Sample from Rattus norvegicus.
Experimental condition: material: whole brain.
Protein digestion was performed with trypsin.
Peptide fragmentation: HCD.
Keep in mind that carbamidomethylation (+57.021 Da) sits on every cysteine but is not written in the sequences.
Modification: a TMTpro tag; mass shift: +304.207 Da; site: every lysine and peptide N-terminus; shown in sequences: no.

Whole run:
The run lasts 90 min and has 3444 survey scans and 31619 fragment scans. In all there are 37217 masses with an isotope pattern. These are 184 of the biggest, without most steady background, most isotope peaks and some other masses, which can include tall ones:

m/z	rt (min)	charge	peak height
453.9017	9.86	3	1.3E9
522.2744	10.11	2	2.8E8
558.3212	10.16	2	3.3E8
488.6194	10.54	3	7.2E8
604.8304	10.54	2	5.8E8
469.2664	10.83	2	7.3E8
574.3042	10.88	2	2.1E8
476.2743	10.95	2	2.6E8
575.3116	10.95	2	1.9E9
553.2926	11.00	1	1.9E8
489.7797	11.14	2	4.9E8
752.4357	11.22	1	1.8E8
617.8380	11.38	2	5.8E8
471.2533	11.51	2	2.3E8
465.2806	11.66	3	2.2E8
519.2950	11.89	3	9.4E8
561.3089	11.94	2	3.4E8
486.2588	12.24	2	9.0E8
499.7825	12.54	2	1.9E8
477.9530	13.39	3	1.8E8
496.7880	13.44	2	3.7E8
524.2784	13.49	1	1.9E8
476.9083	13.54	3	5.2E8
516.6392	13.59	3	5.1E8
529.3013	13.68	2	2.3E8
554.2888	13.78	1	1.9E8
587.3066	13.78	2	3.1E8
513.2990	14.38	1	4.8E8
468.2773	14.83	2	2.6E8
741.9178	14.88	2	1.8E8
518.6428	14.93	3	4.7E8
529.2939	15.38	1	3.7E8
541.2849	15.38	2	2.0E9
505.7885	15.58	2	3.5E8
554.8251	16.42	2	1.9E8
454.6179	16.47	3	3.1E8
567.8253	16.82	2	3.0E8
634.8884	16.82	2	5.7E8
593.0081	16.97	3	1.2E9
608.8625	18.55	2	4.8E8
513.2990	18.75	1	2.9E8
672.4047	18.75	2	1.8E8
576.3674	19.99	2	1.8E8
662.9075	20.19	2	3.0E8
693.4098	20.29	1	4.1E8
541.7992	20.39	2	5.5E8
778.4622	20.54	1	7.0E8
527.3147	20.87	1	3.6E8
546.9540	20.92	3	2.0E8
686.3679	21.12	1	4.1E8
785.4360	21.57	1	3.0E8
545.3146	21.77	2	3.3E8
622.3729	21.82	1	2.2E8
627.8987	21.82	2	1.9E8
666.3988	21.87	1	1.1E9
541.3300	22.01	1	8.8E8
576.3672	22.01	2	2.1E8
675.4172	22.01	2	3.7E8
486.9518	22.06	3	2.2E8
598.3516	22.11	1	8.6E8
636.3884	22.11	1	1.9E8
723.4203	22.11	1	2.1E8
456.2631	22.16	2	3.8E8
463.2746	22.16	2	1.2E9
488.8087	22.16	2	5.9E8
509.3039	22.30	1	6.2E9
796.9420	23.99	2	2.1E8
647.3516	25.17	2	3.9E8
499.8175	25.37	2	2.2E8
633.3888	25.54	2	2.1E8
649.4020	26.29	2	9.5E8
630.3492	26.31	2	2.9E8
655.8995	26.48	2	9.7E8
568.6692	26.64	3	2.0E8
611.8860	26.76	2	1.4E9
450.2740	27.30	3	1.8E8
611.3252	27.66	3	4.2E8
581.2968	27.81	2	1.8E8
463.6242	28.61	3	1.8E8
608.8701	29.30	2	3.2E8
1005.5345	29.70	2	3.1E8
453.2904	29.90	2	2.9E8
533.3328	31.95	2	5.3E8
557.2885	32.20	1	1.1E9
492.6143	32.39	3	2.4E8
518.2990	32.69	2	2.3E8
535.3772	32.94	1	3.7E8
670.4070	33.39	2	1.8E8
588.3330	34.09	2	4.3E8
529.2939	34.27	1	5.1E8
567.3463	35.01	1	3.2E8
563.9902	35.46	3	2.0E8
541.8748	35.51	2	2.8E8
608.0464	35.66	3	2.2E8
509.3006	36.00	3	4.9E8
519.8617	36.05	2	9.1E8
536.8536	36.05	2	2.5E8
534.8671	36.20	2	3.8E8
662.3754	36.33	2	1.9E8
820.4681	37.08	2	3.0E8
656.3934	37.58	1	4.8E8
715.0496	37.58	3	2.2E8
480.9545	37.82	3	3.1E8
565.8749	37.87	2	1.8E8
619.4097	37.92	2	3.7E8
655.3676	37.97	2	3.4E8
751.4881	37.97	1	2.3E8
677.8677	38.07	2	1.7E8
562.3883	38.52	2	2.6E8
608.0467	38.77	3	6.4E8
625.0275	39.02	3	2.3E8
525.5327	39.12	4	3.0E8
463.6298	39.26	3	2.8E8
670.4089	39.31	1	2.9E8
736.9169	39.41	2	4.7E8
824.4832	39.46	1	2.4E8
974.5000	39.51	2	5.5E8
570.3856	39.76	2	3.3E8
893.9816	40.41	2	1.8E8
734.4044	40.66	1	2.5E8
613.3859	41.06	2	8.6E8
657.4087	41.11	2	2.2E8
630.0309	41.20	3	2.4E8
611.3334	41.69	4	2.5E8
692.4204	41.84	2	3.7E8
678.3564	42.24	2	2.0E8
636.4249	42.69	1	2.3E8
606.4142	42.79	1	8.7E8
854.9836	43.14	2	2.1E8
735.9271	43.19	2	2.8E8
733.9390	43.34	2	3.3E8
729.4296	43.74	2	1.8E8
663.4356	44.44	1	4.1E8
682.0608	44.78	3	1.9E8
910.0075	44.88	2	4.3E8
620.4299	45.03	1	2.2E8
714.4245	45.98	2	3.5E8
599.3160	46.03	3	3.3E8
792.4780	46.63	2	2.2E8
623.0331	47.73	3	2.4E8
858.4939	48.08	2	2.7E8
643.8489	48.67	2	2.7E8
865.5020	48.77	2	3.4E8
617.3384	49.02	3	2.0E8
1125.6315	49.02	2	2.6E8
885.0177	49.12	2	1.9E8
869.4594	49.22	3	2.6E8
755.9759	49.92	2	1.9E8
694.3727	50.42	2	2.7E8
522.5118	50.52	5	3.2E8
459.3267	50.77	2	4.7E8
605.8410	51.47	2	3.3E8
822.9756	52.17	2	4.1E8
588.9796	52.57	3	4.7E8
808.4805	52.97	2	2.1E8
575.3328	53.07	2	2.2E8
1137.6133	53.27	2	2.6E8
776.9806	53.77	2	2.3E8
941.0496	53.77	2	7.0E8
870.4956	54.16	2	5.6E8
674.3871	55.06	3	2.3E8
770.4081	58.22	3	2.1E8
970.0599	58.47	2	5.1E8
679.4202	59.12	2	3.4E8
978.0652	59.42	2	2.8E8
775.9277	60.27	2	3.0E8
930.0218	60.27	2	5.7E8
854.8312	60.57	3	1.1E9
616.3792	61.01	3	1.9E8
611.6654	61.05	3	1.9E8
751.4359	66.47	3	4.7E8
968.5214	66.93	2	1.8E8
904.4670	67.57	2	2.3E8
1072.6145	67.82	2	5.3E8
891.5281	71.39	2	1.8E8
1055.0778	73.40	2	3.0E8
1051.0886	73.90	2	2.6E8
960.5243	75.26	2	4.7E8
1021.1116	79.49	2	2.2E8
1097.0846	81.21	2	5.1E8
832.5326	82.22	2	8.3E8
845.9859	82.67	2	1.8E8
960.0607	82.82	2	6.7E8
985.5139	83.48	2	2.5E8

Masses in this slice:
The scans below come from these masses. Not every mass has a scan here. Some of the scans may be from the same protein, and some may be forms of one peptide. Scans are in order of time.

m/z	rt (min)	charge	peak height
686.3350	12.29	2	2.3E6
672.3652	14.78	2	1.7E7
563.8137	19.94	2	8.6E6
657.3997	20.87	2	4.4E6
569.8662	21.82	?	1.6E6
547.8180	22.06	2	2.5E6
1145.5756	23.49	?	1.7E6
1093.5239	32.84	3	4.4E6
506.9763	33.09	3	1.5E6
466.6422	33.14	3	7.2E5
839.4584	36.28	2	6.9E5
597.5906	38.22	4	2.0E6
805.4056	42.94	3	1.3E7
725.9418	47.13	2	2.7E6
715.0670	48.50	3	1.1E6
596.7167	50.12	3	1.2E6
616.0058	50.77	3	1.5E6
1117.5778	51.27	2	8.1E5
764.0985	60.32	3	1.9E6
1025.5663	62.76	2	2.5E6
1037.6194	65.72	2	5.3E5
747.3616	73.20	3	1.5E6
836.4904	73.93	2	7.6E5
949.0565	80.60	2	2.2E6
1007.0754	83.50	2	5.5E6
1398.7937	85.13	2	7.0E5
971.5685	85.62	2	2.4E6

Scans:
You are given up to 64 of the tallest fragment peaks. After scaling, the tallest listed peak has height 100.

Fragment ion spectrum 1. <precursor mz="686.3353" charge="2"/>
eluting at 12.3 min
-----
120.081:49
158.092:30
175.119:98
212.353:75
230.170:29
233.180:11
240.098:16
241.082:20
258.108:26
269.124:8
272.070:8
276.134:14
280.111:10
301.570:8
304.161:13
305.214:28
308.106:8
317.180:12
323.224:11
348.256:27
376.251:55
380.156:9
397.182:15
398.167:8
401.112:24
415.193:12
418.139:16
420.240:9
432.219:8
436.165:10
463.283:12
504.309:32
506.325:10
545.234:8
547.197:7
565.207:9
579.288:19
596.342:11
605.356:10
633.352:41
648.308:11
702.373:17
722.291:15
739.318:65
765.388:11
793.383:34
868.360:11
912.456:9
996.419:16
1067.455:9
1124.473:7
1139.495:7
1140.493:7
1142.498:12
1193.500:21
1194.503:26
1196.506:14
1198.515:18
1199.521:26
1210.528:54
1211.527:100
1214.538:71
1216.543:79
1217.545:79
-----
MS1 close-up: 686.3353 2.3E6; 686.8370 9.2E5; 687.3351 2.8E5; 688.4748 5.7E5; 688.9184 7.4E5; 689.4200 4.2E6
Identified fragments:
ion	m/z
y1	175.119
y2	304.161
y3	432.219
y4	579.288
y5	739.318
y6	868.360
y7	996.419
b1	376.251
b2	504.309
b3	633.352
b4	793.383
y1-NH3	158.092
y3-NH3	415.193
y5-NH3	722.291
a1	348.256
a3	605.356
a4	765.388
QEC internal	418.139
CFQ internal	436.165
QECF internal	565.207
imm(F)	120.081
intact tag	305.214
ID: AQECFQER
Match probability: 0.99
Alternatives: none close

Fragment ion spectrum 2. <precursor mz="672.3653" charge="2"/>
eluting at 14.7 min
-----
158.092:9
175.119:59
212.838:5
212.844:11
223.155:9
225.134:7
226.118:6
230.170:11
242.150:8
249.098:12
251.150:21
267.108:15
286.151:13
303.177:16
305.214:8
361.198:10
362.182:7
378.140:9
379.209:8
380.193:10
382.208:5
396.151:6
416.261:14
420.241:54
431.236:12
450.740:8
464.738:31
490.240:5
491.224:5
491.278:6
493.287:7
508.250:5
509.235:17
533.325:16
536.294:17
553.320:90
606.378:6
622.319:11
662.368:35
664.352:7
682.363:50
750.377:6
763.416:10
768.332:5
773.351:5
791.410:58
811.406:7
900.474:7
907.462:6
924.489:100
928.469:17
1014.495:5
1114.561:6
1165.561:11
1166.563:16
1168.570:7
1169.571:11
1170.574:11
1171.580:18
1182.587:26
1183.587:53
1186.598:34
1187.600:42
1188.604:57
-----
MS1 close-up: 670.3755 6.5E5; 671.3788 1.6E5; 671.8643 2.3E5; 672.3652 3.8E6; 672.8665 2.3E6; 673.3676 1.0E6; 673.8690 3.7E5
Identified fragments:
ion	m/z
y1	175.119
y2	303.177
y3	416.261
y4	553.320
y5	682.363
y6	811.406
y7	924.489
b1	420.241
b2	533.325
b3	662.368
b4	791.410
b5	928.469
b5++	464.738
y1-NH3	158.092
y2-NH3	286.151
y4-NH3	536.294
y5-H2O	664.352
y7-NH3	907.462
a4	763.416
a5	900.474
HL-CO internal	223.155
LQ internal	242.150
EH-H2O internal	249.098
HL internal	251.150
EH internal	267.108
EHL-H2O internal	362.182
EEH-H2O internal	378.140
HLQ internal	379.209
EHL internal	380.193
EEH internal	396.151
EHLQ internal	508.250
IEEH internal	509.235
intact tag	305.214
ID: DIEEHLQR
Match probability: 0.99
Alternatives: none close

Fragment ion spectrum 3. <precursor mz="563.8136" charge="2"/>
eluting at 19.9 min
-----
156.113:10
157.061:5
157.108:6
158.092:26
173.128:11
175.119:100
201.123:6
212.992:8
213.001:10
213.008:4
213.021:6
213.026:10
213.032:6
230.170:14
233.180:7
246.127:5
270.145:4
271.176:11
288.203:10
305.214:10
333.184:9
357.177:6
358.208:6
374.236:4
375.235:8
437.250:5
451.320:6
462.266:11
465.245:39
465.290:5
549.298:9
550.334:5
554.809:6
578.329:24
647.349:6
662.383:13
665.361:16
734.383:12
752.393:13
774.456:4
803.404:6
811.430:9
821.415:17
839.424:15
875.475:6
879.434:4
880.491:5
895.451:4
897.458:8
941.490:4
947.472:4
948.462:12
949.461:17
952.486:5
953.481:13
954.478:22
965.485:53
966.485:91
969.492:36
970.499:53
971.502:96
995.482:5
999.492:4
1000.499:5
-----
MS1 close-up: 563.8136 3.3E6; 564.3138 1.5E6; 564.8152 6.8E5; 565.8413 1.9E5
Identified fragments:
ion	m/z
y1	175.119
y2	288.203
y3	375.235
y4	462.266
y5	549.298
y6	662.383
b1	465.245
b2	578.329
b3	665.361
b4	752.393
b5	839.424
y1-H2O	157.108
y1-NH3	158.092
y2-NH3	271.176
y3-NH3	358.208
b3-H2O	647.349
b4-H2O	734.383
b5-H2O	821.415
a1	437.250
a2	550.334
a5	811.430
precursor-H2O++	554.809
intact tag	305.214
ID: CLSSSLR
Match probability: 0.90
Alternatives: CLSSSIR - 0.05

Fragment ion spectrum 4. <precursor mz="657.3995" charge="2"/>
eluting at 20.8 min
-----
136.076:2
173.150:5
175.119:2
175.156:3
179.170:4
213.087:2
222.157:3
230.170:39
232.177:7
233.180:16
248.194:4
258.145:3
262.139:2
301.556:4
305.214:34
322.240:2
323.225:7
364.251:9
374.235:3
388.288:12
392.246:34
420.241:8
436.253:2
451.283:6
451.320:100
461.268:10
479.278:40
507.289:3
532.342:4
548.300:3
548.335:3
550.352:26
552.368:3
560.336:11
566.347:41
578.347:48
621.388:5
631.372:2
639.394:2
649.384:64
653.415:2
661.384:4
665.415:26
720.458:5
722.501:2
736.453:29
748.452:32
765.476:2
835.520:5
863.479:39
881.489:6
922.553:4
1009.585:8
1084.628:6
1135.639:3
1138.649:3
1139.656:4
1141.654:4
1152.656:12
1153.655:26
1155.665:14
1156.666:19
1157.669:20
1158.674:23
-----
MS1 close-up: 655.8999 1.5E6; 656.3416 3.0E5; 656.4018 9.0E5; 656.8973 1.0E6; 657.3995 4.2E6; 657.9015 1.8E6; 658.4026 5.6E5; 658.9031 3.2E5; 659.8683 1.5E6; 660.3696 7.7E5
Identified fragments:
ion	m/z
y1	451.320
y2	566.347
y3	665.415
y4	736.453
y5	835.520
y6	922.553
b1	392.246
b2	479.278
b3	578.347
b4	649.384
b5	748.452
b6	863.479
y2-H2O	548.335
b2-H2O	461.268
b3-H2O	560.336
b4-H2O	631.372
a1	364.251
a2	451.283
a3	550.352
a4	621.388
a5	720.458
SVA internal	258.145
intact tag	305.214
ID: SSVAVDK
Match probability: 0.90
Alternatives: none close

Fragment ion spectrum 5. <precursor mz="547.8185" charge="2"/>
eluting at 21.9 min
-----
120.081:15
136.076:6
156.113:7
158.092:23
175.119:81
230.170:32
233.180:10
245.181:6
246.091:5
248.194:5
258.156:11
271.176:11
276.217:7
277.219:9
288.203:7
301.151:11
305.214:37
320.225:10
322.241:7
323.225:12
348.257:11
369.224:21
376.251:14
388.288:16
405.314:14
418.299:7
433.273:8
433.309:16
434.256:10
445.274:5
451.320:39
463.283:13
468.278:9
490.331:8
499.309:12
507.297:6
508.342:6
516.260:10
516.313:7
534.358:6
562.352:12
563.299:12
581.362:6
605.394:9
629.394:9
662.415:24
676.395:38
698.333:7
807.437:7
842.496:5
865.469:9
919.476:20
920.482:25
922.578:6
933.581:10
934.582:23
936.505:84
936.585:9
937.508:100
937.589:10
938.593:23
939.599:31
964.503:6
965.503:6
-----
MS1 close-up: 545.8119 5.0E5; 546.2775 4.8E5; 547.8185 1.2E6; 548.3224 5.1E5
Identified fragments:
ion	m/z
y1	175.119
y2	288.203
b1	376.251
b2	463.283
b3	562.352
b4	676.395
b5	807.437
y1-NH3	158.092
y2-NH3	271.176
y4-NH3	516.260
b2-H2O	445.274
a1	348.257
a3	534.358
SVN internal	301.151
intact tag	305.214
ID: ASVNMLR
Match probability: 0.98
Alternatives: none close

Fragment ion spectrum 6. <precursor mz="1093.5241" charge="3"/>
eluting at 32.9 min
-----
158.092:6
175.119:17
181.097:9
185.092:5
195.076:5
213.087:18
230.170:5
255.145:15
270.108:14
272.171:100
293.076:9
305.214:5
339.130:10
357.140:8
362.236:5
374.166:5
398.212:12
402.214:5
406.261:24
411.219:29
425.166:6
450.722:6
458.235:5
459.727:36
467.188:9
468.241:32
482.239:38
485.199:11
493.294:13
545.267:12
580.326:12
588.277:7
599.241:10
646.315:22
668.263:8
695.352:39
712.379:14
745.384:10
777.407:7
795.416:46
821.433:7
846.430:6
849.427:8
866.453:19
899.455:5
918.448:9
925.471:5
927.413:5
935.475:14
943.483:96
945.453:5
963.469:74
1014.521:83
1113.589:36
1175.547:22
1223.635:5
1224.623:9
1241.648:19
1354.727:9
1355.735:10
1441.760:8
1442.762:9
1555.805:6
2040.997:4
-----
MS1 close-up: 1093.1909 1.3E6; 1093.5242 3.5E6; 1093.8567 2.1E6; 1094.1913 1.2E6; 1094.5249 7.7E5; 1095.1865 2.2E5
Identified fragments:
ion	m/z
y1	175.119
y2	272.171
y4	458.235
y5	545.267
y6	646.315
y7	745.384
y8	846.430
y9	943.483
y10	1014.521
y11	1113.589
y12	1241.648
y13	1354.727
y14	1441.760
y15	1555.805
b1	406.261
b2	493.294
b3	580.326
b4	695.352
y1-NH3	158.092
y2-NH3	255.145
y9-H2O	925.471
y12-H2O	1223.635
y12-NH3	1224.623
y14-H2O++	712.379
y19-NH3++	963.469
b6-CH4SO	849.427
b9-CH4SO	1175.547
PD-CO internal	185.092
PD internal	213.087
PDG internal	270.108
PDGS internal	357.140
PDPD internal	425.166
PDGSQ internal	485.199
PDGSQN internal	599.241
intact tag	305.214
y13 isotope	1355.735
y14 isotope	1442.762
ID: TSSDM(+15.99)ANPDPDGSQNSLQVAPTVTSGEPR
Match probability: 0.90
Alternatives: none close

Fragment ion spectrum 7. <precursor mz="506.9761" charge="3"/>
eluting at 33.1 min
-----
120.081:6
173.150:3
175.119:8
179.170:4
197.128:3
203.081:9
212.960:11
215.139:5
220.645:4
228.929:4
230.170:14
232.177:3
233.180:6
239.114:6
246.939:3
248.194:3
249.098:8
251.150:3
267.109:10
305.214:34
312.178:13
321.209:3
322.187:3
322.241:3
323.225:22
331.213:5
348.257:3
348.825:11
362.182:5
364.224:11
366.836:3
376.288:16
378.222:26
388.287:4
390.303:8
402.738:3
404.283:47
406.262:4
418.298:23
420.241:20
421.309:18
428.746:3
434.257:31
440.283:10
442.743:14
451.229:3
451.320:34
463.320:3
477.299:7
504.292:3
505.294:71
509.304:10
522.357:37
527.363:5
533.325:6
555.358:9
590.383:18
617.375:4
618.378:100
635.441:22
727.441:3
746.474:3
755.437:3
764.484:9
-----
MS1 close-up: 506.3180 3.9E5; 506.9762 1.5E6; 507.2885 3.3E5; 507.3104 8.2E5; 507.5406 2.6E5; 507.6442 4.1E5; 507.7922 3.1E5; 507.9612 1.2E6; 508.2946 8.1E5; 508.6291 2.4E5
Identified fragments:
ion	m/z
y1	451.320
y2	522.357
y3	635.441
y4	764.484
b1	434.257
b2	505.294
b3	618.378
b4	755.437
b4++	378.222
b5++	442.743
y4-H2O	746.474
a1	406.262
a2	477.299
a3	590.383
a4	727.441
HE-CO internal	239.114
HE-H2O internal	249.098
LH internal	251.150
HE internal	267.109
ALH internal	322.187
ALHE internal	451.229
intact tag	305.214
ID: EALHELAK
Match probability: 0.99
Alternatives: none close

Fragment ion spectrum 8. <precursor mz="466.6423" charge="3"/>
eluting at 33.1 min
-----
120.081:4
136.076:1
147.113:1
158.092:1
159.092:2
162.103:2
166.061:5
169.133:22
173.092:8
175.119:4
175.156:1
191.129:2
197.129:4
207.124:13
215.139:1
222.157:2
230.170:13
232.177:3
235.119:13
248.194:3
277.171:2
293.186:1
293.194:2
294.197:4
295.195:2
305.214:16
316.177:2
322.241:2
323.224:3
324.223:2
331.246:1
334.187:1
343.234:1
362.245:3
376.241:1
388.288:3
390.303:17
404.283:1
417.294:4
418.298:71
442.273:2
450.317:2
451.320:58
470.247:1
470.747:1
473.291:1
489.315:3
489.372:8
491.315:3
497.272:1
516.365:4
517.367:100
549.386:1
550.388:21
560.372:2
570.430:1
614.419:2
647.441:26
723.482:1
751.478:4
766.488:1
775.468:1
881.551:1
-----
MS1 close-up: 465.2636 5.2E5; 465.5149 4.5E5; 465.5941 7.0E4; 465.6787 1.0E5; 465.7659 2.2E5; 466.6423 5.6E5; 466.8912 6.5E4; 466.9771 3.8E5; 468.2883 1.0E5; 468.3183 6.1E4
Identified fragments:
ion	m/z
y1	451.320
y2	550.388
y3	647.441
y3++	324.223
y5	881.551
b1	418.298
b2	517.367
b3	614.419
b4	751.478
b4++	376.241
y4-H2O	766.488
a1	390.303
a2	489.372
a4	723.482
VP-CO internal	169.133
VP internal	197.129
PH-CO internal	207.124
PH internal	235.119
VPH internal	334.187
intact tag	305.214
ID: LVPHPVK
Match probability: 0.95
Alternatives: none close

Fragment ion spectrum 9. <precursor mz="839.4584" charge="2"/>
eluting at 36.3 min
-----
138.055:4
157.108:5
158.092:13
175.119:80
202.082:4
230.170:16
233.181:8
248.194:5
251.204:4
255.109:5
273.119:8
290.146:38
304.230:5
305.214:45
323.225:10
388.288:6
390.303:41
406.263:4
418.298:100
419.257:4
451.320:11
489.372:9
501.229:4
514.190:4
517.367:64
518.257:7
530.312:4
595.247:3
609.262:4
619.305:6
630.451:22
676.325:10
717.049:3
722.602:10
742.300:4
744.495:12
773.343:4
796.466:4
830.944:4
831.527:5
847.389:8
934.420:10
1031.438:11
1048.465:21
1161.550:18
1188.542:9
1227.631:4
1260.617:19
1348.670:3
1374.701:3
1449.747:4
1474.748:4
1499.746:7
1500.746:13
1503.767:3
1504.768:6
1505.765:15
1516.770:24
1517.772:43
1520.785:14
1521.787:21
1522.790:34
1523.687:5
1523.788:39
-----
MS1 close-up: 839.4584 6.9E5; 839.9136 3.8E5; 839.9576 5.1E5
Identified fragments:
ion	m/z
y1	175.119
y2	290.146
y4	518.257
y5	619.305
y6	676.325
y8	847.389
y9	934.420
y10	1048.465
y11	1161.550
y12	1260.617
b1	418.298
b2	517.367
b3	630.451
b4	744.495
b5	831.527
y1-H2O	157.108
y1-NH3	158.092
y2-NH3	273.119
y4-NH3	501.229
y7-NH3	773.343
y10-NH3	1031.438
a1	390.303
a2	489.372
precursor-NH3++	830.944
NS internal	202.082
intact tag	305.214
ID: LVINSGNGTVEDR
Match probability: 0.99
Alternatives: none close

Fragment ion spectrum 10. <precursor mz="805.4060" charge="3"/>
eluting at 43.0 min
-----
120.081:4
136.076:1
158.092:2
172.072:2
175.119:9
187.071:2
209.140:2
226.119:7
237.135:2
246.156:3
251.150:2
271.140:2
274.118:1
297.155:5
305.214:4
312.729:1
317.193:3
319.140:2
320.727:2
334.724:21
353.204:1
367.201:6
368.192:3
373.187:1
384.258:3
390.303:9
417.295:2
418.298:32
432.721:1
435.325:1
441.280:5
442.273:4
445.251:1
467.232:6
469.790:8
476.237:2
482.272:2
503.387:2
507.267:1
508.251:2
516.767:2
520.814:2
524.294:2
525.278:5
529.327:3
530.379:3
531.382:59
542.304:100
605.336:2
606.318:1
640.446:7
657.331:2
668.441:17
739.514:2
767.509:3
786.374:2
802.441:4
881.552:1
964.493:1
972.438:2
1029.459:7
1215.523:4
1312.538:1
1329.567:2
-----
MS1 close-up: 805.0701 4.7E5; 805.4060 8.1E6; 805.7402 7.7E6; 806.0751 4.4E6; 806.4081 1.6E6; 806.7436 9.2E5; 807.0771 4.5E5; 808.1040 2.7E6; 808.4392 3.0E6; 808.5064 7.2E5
Identified fragments:
ion	m/z
y1	175.119
y2	246.156
y3	317.193
y4	445.251
y5	542.304
y6	657.331
y7	786.374
y9	972.438
y10	1029.459
y12	1215.523
y13	1329.567
b1	418.298
b2	531.382
b3	668.441
b3++	334.724
b4	767.509
b4++	384.258
b5	881.552
b5++	441.280
b6++	469.790
y1-NH3	158.092
y5-NH3	525.278
y13-NH3	1312.538
a1	390.303
a2	503.387
a3	640.446
a4	739.514
NG internal	172.072
GE internal	187.071
HV-CO internal	209.140
PQ internal	226.119
HV internal	237.135
LH internal	251.150
VNG internal	271.140
PQA internal	297.155
NGF internal	319.140
PQAA internal	368.192
imm(F)	120.081
intact tag	305.214
ID: ILHVNGFNGEGGEEDPQAAR
Match probability: 0.99
Alternatives: none close

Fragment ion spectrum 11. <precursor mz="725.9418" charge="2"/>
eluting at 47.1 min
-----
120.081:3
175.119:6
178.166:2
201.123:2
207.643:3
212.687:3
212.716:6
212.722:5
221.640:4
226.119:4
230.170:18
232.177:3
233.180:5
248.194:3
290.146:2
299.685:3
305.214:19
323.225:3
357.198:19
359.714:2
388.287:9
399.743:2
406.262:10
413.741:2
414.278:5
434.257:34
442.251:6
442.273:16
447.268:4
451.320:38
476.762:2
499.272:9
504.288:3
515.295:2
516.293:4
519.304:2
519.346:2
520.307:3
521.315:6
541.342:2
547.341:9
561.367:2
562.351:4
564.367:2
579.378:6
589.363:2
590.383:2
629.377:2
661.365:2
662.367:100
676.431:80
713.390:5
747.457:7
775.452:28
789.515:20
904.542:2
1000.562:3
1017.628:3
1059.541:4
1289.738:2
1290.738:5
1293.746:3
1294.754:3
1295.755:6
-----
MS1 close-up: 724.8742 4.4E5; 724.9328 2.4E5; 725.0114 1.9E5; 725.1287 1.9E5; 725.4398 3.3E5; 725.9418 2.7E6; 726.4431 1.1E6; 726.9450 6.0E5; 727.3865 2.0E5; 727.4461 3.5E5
Identified fragments:
ion	m/z
y1	451.320
y2	579.378
y3	676.431
y4	789.515
y5	904.542
y6	1017.628
b1	434.257
b2	547.341
b3	662.367
b4	775.452
b6	1000.562
y2-H2O	561.367
y2-NH3	562.351
a1	406.262
a2	519.346
a4	747.457
PQ internal	226.119
intact tag	305.214
ID: ELDLPQK
Match probability: 0.98
Alternatives: none close

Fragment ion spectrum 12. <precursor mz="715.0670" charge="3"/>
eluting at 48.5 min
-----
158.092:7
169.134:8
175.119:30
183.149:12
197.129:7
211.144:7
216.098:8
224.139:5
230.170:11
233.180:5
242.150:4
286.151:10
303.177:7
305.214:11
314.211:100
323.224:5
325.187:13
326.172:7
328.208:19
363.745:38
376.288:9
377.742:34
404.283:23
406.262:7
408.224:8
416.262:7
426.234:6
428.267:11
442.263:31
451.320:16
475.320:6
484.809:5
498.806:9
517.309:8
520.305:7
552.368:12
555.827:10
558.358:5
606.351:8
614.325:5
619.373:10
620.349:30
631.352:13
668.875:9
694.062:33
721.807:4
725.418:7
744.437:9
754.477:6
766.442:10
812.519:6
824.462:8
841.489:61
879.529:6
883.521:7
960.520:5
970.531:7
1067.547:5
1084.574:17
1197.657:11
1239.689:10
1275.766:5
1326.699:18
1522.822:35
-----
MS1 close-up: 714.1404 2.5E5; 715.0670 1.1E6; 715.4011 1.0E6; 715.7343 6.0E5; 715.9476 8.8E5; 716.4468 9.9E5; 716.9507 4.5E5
Identified fragments:
ion	m/z
y1	175.119
y2	303.177
y3	416.262
y4	517.309
y5	631.352
y6	744.437
y7	841.489
y8	970.531
y9	1084.574
y10	1197.657
b1	404.283
y1-NH3	158.092
y2-NH3	286.151
y5-NH3	614.325
y7-NH3	824.462
y9-NH3	1067.547
a1	376.288
PVQ internal	325.187
PLNT internal	426.234
LNTL internal	442.263
intact tag	305.214
ID: VSMPVQLNEPLNTLQR
Match probability: 0.99
Alternatives: none close

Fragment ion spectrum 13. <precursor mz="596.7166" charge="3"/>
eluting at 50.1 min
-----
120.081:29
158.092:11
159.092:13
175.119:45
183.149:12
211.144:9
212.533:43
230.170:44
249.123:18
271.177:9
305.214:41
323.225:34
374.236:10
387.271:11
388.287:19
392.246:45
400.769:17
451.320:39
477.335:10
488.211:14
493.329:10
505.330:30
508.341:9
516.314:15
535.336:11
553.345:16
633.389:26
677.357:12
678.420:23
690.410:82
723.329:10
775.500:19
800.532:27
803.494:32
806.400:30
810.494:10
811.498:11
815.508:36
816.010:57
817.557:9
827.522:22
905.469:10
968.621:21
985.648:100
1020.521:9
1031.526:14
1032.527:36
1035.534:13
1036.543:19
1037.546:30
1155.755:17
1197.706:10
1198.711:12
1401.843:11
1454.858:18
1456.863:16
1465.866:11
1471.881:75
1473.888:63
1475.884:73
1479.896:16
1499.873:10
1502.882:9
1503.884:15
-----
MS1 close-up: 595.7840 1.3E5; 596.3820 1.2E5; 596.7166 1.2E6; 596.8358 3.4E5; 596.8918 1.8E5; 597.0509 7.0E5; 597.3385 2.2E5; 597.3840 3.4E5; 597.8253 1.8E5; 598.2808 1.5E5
Identified fragments:
ion	m/z
y1	451.320
y4	817.557
y6	985.648
y6++	493.329
y8	1155.755
b1	392.246
b2	505.330
b3	633.389
b4	690.410
b5	803.494
y4-NH3	800.532
y4-NH3++	400.769
y6-NH3	968.621
a2	477.335
a5	775.500
PAPLR internal	535.336
intact tag	305.214
ID: SLQGIPAPLRK
Match probability: 0.99
Alternatives: none close

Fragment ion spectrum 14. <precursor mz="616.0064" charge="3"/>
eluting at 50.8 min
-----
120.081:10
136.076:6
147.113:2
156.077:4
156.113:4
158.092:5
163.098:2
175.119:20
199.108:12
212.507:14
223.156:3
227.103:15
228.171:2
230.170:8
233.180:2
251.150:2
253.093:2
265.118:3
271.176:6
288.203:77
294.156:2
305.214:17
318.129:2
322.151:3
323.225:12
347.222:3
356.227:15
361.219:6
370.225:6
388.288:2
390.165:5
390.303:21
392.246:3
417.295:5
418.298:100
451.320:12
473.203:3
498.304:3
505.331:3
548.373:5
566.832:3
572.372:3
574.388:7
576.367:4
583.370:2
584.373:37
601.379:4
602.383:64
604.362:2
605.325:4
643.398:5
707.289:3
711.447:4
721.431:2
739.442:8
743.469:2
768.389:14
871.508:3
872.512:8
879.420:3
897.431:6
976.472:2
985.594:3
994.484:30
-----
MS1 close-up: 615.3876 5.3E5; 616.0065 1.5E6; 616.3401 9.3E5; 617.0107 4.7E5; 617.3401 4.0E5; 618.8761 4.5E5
Identified fragments:
ion	m/z
y1	175.119
y2	288.203
y5	605.325
y6	768.389
y7	897.431
y8	994.484
b1	418.298
b3	602.383
b4	739.442
b4++	370.225
y1-NH3	158.092
y2-NH3	271.176
y7-H2O	879.420
y8-H2O	976.472
b3-H2O	584.373
b4-H2O	721.431
b4-H2O++	361.219
a1	390.303
a3	574.388
a4	711.447
PE-CO internal	199.108
HL-CO internal	223.156
PE internal	227.103
HL internal	251.150
YT internal	265.118
TTD internal	318.129
PSH internal	322.151
PEY internal	390.165
PEYTTD internal	707.289
imm(Y)	136.076
intact tag	305.214
ID: IPSHLPEYTTDLR
Match probability: 0.99
Alternatives: none close

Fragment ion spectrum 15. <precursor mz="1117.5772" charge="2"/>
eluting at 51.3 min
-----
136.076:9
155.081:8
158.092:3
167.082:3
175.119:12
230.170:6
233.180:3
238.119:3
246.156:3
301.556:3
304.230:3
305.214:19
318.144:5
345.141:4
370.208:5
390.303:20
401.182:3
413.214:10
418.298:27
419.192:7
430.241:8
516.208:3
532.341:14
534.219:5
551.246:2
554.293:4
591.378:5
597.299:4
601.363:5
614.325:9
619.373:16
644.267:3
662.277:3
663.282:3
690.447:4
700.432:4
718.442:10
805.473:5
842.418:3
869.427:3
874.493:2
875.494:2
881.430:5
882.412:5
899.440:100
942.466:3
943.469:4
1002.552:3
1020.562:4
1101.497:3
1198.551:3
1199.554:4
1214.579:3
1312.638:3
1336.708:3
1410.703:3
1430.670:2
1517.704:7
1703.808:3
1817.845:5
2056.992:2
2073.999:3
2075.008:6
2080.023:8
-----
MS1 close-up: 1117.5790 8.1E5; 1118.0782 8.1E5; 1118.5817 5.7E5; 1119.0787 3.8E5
Identified fragments:
ion	m/z
y1	175.119
y2	246.156
y4	430.241
y6	614.325
y8	842.418
y9	899.440
y11	1101.497
y12	1214.579
b1	418.298
b2	532.341
b3	619.373
b4	718.442
b5	805.473
b7	1020.562
y1-NH3	158.092
y4-NH3	413.214
y6-NH3	597.299
y9-H2O	881.430
y9-NH3	882.412
b3-H2O	601.363
b4-H2O	700.432
b6-H2O	874.493
b7-H2O	1002.552
a1	390.303
a3	591.378
a4	690.447
GP internal	155.081
intact tag	305.214
b6-H2O isotope	875.494
ID: INSVSSQLSDGPMPSPSAR
Match probability: 0.99
Alternatives: none close

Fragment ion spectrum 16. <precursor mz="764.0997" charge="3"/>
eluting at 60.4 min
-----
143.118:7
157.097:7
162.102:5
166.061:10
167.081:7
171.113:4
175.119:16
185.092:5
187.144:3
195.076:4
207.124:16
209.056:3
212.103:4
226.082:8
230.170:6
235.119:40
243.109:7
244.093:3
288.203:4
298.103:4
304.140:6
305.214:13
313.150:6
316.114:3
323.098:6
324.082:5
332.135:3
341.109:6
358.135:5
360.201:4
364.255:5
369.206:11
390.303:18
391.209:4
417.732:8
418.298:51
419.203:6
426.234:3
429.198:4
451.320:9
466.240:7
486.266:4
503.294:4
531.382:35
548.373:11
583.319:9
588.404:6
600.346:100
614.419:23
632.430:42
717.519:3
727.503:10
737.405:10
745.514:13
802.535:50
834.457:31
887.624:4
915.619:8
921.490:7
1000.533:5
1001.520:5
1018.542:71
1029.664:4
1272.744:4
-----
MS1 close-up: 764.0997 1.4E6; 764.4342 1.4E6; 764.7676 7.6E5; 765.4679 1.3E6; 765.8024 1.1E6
Identified fragments:
ion	m/z
y1	175.119
y2	288.203
y4	503.294
y5	600.346
y6	737.405
y6++	369.206
y7	834.457
y7++	417.732
y8	921.490
y9	1018.542
b1	418.298
b2	531.382
b3	632.430
b4	745.514
b5	802.535
b6	915.619
b7	1029.664
b9	1272.744
y4-NH3	486.266
y5-NH3	583.319
y6-H2O++	360.201
y9-H2O	1000.533
y9-NH3	1001.520
b3-H2O	614.419
b4-H2O	727.503
a1	390.303
a4	717.519
a6	887.624
LG-CO internal	143.118
PS-CO internal	157.097
PS-H2O internal	167.081
LG internal	171.113
PS internal	185.092
PH-CO internal	207.124
PN internal	212.103
PH internal	235.119
NQ internal	243.109
QD internal	244.093
PNT internal	313.150
NQD internal	358.135
PSPH internal	419.203
PNTL internal	426.234
intact tag	305.214
ID: ILTLGLNQDPSPHPNTLR
Match probability: 0.99
Alternatives: none close

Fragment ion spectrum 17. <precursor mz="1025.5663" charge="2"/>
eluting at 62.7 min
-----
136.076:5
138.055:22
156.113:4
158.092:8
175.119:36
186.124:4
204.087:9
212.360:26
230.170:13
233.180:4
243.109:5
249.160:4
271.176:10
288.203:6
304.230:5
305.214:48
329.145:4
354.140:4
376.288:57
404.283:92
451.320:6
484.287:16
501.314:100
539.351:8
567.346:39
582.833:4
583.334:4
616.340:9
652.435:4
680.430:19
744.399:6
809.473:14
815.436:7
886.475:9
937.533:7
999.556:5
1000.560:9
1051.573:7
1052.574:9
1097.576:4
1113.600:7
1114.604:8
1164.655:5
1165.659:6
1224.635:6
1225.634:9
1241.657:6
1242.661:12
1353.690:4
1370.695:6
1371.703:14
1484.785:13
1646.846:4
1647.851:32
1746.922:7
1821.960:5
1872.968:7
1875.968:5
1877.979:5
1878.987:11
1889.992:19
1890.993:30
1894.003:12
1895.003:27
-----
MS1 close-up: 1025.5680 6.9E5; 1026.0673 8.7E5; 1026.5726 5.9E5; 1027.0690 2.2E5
Identified fragments:
ion	m/z
y1	175.119
y2	288.203
y4	501.314
y5	616.340
y6	744.399
y7	815.436
y8	886.475
y9	999.556
y10	1113.600
y11	1241.657
y12	1370.695
y14	1646.846
b1	404.283
b2	567.346
b3	680.430
b4	809.473
b5	937.533
b6	1051.573
b7	1164.655
y1-NH3	158.092
y2-NH3	271.176
y4-NH3	484.287
y11-NH3	1224.635
a1	376.288
a2	539.351
a3	652.435
QN internal	243.109
DNV internal	329.145
imm(Y)	136.076
intact tag	305.214
b6 isotope	1052.574
y10 isotope	1114.604
b7 isotope	1165.659
y11-NH3 isotope	1225.634
ID: VYLEQNLAAQDNVLR
Match probability: 0.99
Alternatives: none close

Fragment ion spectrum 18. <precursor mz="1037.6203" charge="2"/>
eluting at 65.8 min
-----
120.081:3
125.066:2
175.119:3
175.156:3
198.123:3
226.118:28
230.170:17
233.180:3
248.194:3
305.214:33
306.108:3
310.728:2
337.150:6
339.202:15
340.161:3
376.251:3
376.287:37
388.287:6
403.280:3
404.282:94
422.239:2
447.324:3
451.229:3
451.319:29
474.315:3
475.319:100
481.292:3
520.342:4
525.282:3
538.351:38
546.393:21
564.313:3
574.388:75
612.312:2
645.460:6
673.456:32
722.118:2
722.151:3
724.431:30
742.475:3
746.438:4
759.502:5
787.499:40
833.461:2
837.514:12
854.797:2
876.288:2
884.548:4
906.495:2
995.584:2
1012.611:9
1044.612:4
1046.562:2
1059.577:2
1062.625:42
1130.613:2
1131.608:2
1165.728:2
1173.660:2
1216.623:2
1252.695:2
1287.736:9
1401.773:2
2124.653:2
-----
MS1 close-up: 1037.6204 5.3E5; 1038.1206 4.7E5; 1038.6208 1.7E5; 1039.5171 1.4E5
Identified fragments:
ion	m/z
y1	451.319
y2	538.351
y3	724.431
y4	837.514
y6	1062.625
y8	1287.736
y9	1401.773
b1	404.282
b2	475.319
b3	574.388
b4	673.456
b5	787.499
b6	884.548
b7	1012.611
y2-H2O	520.342
y6-H2O	1044.612
y7-NH3	1173.660
b7-NH3	995.584
a1	376.287
a2	447.324
a3	546.393
a4	645.460
a5	759.502
PQ-CO internal	198.123
PQ internal	226.118
PQL internal	339.202
NPQ internal	340.161
PQPQ internal	451.229
PQLW internal	525.282
PQPQL internal	564.313
PQLWS internal	612.312
intact tag	305.214
ID: VAVVNPQPQLWSK
Match probability: 0.99
Alternatives: none close

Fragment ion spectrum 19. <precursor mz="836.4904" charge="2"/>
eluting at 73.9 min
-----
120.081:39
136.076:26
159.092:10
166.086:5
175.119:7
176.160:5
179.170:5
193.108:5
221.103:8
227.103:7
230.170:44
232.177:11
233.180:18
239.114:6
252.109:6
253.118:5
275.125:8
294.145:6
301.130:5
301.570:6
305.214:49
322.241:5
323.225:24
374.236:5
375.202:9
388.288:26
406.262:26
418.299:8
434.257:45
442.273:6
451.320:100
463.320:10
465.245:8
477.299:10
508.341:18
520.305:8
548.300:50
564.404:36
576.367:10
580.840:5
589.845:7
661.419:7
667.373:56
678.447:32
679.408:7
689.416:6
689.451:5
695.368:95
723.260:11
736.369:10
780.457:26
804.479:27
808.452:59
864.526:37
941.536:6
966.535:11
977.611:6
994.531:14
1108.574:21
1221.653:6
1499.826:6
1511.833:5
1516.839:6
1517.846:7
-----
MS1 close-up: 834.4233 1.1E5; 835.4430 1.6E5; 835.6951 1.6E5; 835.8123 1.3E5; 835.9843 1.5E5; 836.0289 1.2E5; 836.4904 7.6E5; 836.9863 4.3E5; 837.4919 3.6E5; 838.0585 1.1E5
Identified fragments:
ion	m/z
y1	451.320
y2	564.404
y3	678.447
y4	864.526
y5	977.611
b1	434.257
b2	548.300
b3	695.368
b4	808.452
b5	994.531
b6	1108.574
b7	1221.653
y3-NH3	661.419
a1	406.262
a2	520.305
a3	667.373
a4	780.457
a5	966.535
WN internal	301.130
NFI internal	375.202
imm(F)	120.081
imm(W)	159.092
intact tag	305.214
ID: ENFIWNLK
Match probability: 0.99
Alternatives: none close

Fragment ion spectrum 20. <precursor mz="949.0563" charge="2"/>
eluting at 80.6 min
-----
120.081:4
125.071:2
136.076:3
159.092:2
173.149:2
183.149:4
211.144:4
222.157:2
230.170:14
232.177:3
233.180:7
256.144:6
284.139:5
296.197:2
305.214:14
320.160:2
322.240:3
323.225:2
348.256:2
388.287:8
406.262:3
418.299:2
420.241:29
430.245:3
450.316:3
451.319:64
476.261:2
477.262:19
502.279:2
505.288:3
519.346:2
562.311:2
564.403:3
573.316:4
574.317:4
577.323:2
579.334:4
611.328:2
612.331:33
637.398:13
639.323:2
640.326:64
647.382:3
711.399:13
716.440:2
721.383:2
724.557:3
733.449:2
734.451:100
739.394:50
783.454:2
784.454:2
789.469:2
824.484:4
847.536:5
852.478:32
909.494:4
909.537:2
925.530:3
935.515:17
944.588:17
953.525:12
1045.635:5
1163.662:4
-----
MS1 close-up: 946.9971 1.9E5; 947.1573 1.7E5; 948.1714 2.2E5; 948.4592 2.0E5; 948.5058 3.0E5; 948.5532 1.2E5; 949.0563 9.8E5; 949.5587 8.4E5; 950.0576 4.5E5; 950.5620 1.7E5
Identified fragments:
ion	m/z
y1	451.319
y2	637.398
y3	734.451
y4	847.536
y5	944.588
y6	1045.635
b1	420.241
b2	477.262
b3	640.326
b4	739.394
b5	852.478
b6	953.525
b8	1163.662
y3-H2O	716.440
b4-H2O	721.383
b6-H2O	935.515
a3	612.331
a4	711.399
a5	824.484
a6	925.530
PL-CO internal	183.149
PL internal	211.144
PW-CO internal	256.144
PW internal	284.139
GYV internal	320.160
imm(Y)	136.076
imm(W)	159.092
intact tag	305.214
ID: DGYVLTPLPWK
Match probability: 0.99
Alternatives: none close

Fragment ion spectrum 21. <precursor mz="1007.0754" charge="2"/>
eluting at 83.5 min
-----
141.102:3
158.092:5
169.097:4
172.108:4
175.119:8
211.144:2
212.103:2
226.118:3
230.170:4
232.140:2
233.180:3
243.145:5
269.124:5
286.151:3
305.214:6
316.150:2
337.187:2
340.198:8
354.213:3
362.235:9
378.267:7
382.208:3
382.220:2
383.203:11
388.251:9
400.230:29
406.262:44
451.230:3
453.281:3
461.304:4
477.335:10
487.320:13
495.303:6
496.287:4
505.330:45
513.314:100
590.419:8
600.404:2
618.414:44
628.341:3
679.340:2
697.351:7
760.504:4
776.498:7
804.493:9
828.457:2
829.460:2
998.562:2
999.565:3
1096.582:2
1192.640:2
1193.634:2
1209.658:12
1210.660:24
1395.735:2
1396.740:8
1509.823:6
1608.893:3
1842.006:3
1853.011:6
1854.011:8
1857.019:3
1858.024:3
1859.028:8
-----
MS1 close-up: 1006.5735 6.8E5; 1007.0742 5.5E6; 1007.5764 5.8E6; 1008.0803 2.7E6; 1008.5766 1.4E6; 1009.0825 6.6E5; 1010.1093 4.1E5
Identified fragments:
ion	m/z
y1	175.119
y2	232.140
y4	400.230
y5	513.314
y6	628.341
y8	828.457
y10	998.562
y12	1209.658
y13	1395.735
b1	406.262
b2	505.330
b3	618.414
b4	804.493
y1-NH3	158.092
y3-NH3	286.151
y4-H2O	382.220
y4-NH3	383.203
y5-NH3	496.287
y12-NH3	1192.640
b2-H2O	487.320
b3-H2O	600.404
a1	378.267
a2	477.335
a3	590.419
a4	776.498
PA-CO internal	141.102
PA internal	169.097
IP internal	211.144
PN internal	212.103
PAG internal	226.118
PNG internal	269.124
SLD internal	316.150
PNGL internal	382.208
intact tag	305.214
y8 isotope	829.460
y10 isotope	999.565
y12-NH3 isotope	1193.634
ID: TVLWPNGLSLDIPAGR
Match probability: 0.99
Alternatives: none close

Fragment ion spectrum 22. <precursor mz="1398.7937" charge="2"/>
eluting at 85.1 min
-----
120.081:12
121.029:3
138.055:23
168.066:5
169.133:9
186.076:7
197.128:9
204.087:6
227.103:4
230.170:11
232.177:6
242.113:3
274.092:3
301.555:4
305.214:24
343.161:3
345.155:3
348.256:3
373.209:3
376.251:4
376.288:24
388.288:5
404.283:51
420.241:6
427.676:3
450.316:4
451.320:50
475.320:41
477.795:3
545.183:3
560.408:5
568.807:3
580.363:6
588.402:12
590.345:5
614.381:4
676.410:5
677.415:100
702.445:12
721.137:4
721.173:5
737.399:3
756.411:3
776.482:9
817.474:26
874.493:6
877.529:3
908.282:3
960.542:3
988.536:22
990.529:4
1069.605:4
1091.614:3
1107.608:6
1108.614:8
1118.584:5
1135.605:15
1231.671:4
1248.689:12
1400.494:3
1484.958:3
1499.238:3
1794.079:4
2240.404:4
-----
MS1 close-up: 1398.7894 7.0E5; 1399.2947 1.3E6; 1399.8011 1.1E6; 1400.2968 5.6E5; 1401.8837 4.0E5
Identified fragments:
ion	m/z
y1	451.320
y2	580.363
y3	677.415
y4	776.482
y5	877.529
b1	404.283
b2	475.320
b3	588.402
b4	702.445
b5	817.474
b6	874.493
b7	988.536
b8	1135.605
b9	1248.689
b8-NH3	1118.584
b9-NH3	1231.671
a1	376.288
a3	560.408
a7	960.542
a8	1107.608
PV-CO internal	169.133
PV internal	197.128
PE internal	227.103
LND internal	343.161
imm(F)	120.081
intact tag	305.214
ID: VALNDGNFIPVLGFGTTVPEK
Match probability: 0.99
Alternatives: none close

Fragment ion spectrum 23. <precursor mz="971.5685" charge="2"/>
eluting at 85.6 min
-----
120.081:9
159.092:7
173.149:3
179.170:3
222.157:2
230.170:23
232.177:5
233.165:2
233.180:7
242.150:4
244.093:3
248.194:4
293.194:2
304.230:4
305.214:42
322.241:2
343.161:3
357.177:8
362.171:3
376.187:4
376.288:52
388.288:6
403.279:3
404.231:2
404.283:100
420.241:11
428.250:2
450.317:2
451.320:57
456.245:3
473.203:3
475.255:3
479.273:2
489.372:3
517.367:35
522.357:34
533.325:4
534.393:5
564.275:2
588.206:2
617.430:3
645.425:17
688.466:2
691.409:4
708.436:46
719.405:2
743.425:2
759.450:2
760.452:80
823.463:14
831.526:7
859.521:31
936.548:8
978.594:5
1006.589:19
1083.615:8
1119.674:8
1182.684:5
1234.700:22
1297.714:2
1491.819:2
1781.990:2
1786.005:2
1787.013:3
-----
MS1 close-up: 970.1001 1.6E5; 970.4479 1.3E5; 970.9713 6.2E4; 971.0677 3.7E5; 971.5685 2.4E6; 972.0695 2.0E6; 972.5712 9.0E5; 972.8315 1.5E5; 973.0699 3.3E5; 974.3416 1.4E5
Identified fragments:
ion	m/z
y1	451.320
y2	522.357
y3	708.436
y4	823.463
y5	936.548
y6	1083.615
y7	1182.684
y8	1297.714
b1	404.283
b2	517.367
b3	645.425
b4	760.452
b5	859.521
b6	1006.589
b7	1119.674
b8	1234.700
b10	1491.819
y3-NH3	691.409
b4-NH3	743.425
a1	376.288
a2	489.372
a3	617.430
a5	831.526
a6	978.594
LQ internal	242.150
QD internal	244.093
QDV internal	343.161
LQD internal	357.177
DVF internal	362.171
FLD internal	376.187
LQDV internal	456.245
DVFL internal	475.255
imm(F)	120.081
imm(W)	159.092
intact tag	305.214
ID: VLQDVFLDWAK
Match probability: 0.99
Alternatives: none close

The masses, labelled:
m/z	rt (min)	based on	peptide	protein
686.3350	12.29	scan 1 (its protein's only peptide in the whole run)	AQECFQER	Adam17 (rests on one peptide)
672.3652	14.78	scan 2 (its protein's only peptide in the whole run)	DIEEHLQR	Stub1 (rests on one peptide)
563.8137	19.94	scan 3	CLSSSLR	Lrp1
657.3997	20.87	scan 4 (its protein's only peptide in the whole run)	SSVAVDK	Mcf2l (rests on one peptide)
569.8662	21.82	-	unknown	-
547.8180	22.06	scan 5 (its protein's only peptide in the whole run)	ASVNMLR	Rpl7 (rests on one peptide)
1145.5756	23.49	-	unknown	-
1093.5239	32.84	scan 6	TSSDM(+15.99)ANPDPDGSQNSLQVAPTVTSGEPR	Pitpnm1
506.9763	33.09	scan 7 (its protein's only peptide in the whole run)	EALHELAK	Ecel1 (rests on one peptide)
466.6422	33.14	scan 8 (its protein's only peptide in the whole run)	LVPHPVK	Plxnc1 (rests on one peptide)
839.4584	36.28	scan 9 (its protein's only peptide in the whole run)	LVINSGNGTVEDR	Cd44 (rests on one peptide)
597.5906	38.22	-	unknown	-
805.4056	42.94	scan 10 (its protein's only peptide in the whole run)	ILHVNGFNGEGGEEDPQAAR	Gnas (rests on one peptide)
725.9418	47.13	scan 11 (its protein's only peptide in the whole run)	ELDLPQK	Arc (rests on one peptide)
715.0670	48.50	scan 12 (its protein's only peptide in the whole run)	VSMPVQLNEPLNTLQR	Osbpl7 (rests on one peptide)
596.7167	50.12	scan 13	SLQGIPAPLRK	Rbsn
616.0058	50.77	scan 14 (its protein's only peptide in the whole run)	IPSHLPEYTTDLR	Slit3 (rests on one peptide)
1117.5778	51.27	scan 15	INSVSSQLSDGPMPSPSAR	Ptprn2
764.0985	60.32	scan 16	ILTLGLNQDPSPHPNTLR	Rbsn
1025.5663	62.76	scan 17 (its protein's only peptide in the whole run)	VYLEQNLAAQDNVLR	Ptpn23 (rests on one peptide)
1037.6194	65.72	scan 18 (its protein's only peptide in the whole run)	VAVVNPQPQLWSK	Raph1 (rests on one peptide)
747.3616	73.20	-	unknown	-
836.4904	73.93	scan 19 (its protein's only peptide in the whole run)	ENFIWNLK	Hykk (rests on one peptide)
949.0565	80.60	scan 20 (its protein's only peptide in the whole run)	DGYVLTPLPWK	Fam171b (rests on one peptide)
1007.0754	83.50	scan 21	TVLWPNGLSLDIPAGR	Lrp1
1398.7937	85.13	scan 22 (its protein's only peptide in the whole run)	VALNDGNFIPVLGFGTTVPEK	Akr1c9 (rests on one peptide)
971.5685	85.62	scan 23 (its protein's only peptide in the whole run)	VLQDVFLDWAK	Cyp46a1 (rests on one peptide)

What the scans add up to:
- Scans 3 and 21: 2 peptides of Prolow-density lipoprotein receptor-related protein 1 (Lrp1, G3V928). These scans cover residues 698-713 and 3755-3761 of its 4545 residues.
- Scans 13 and 16: 2 peptides of Rabenosyn, RAB effector (Rbsn, D3ZL11). These scans cover residues 335-352 and 428-438 of its 783 residues.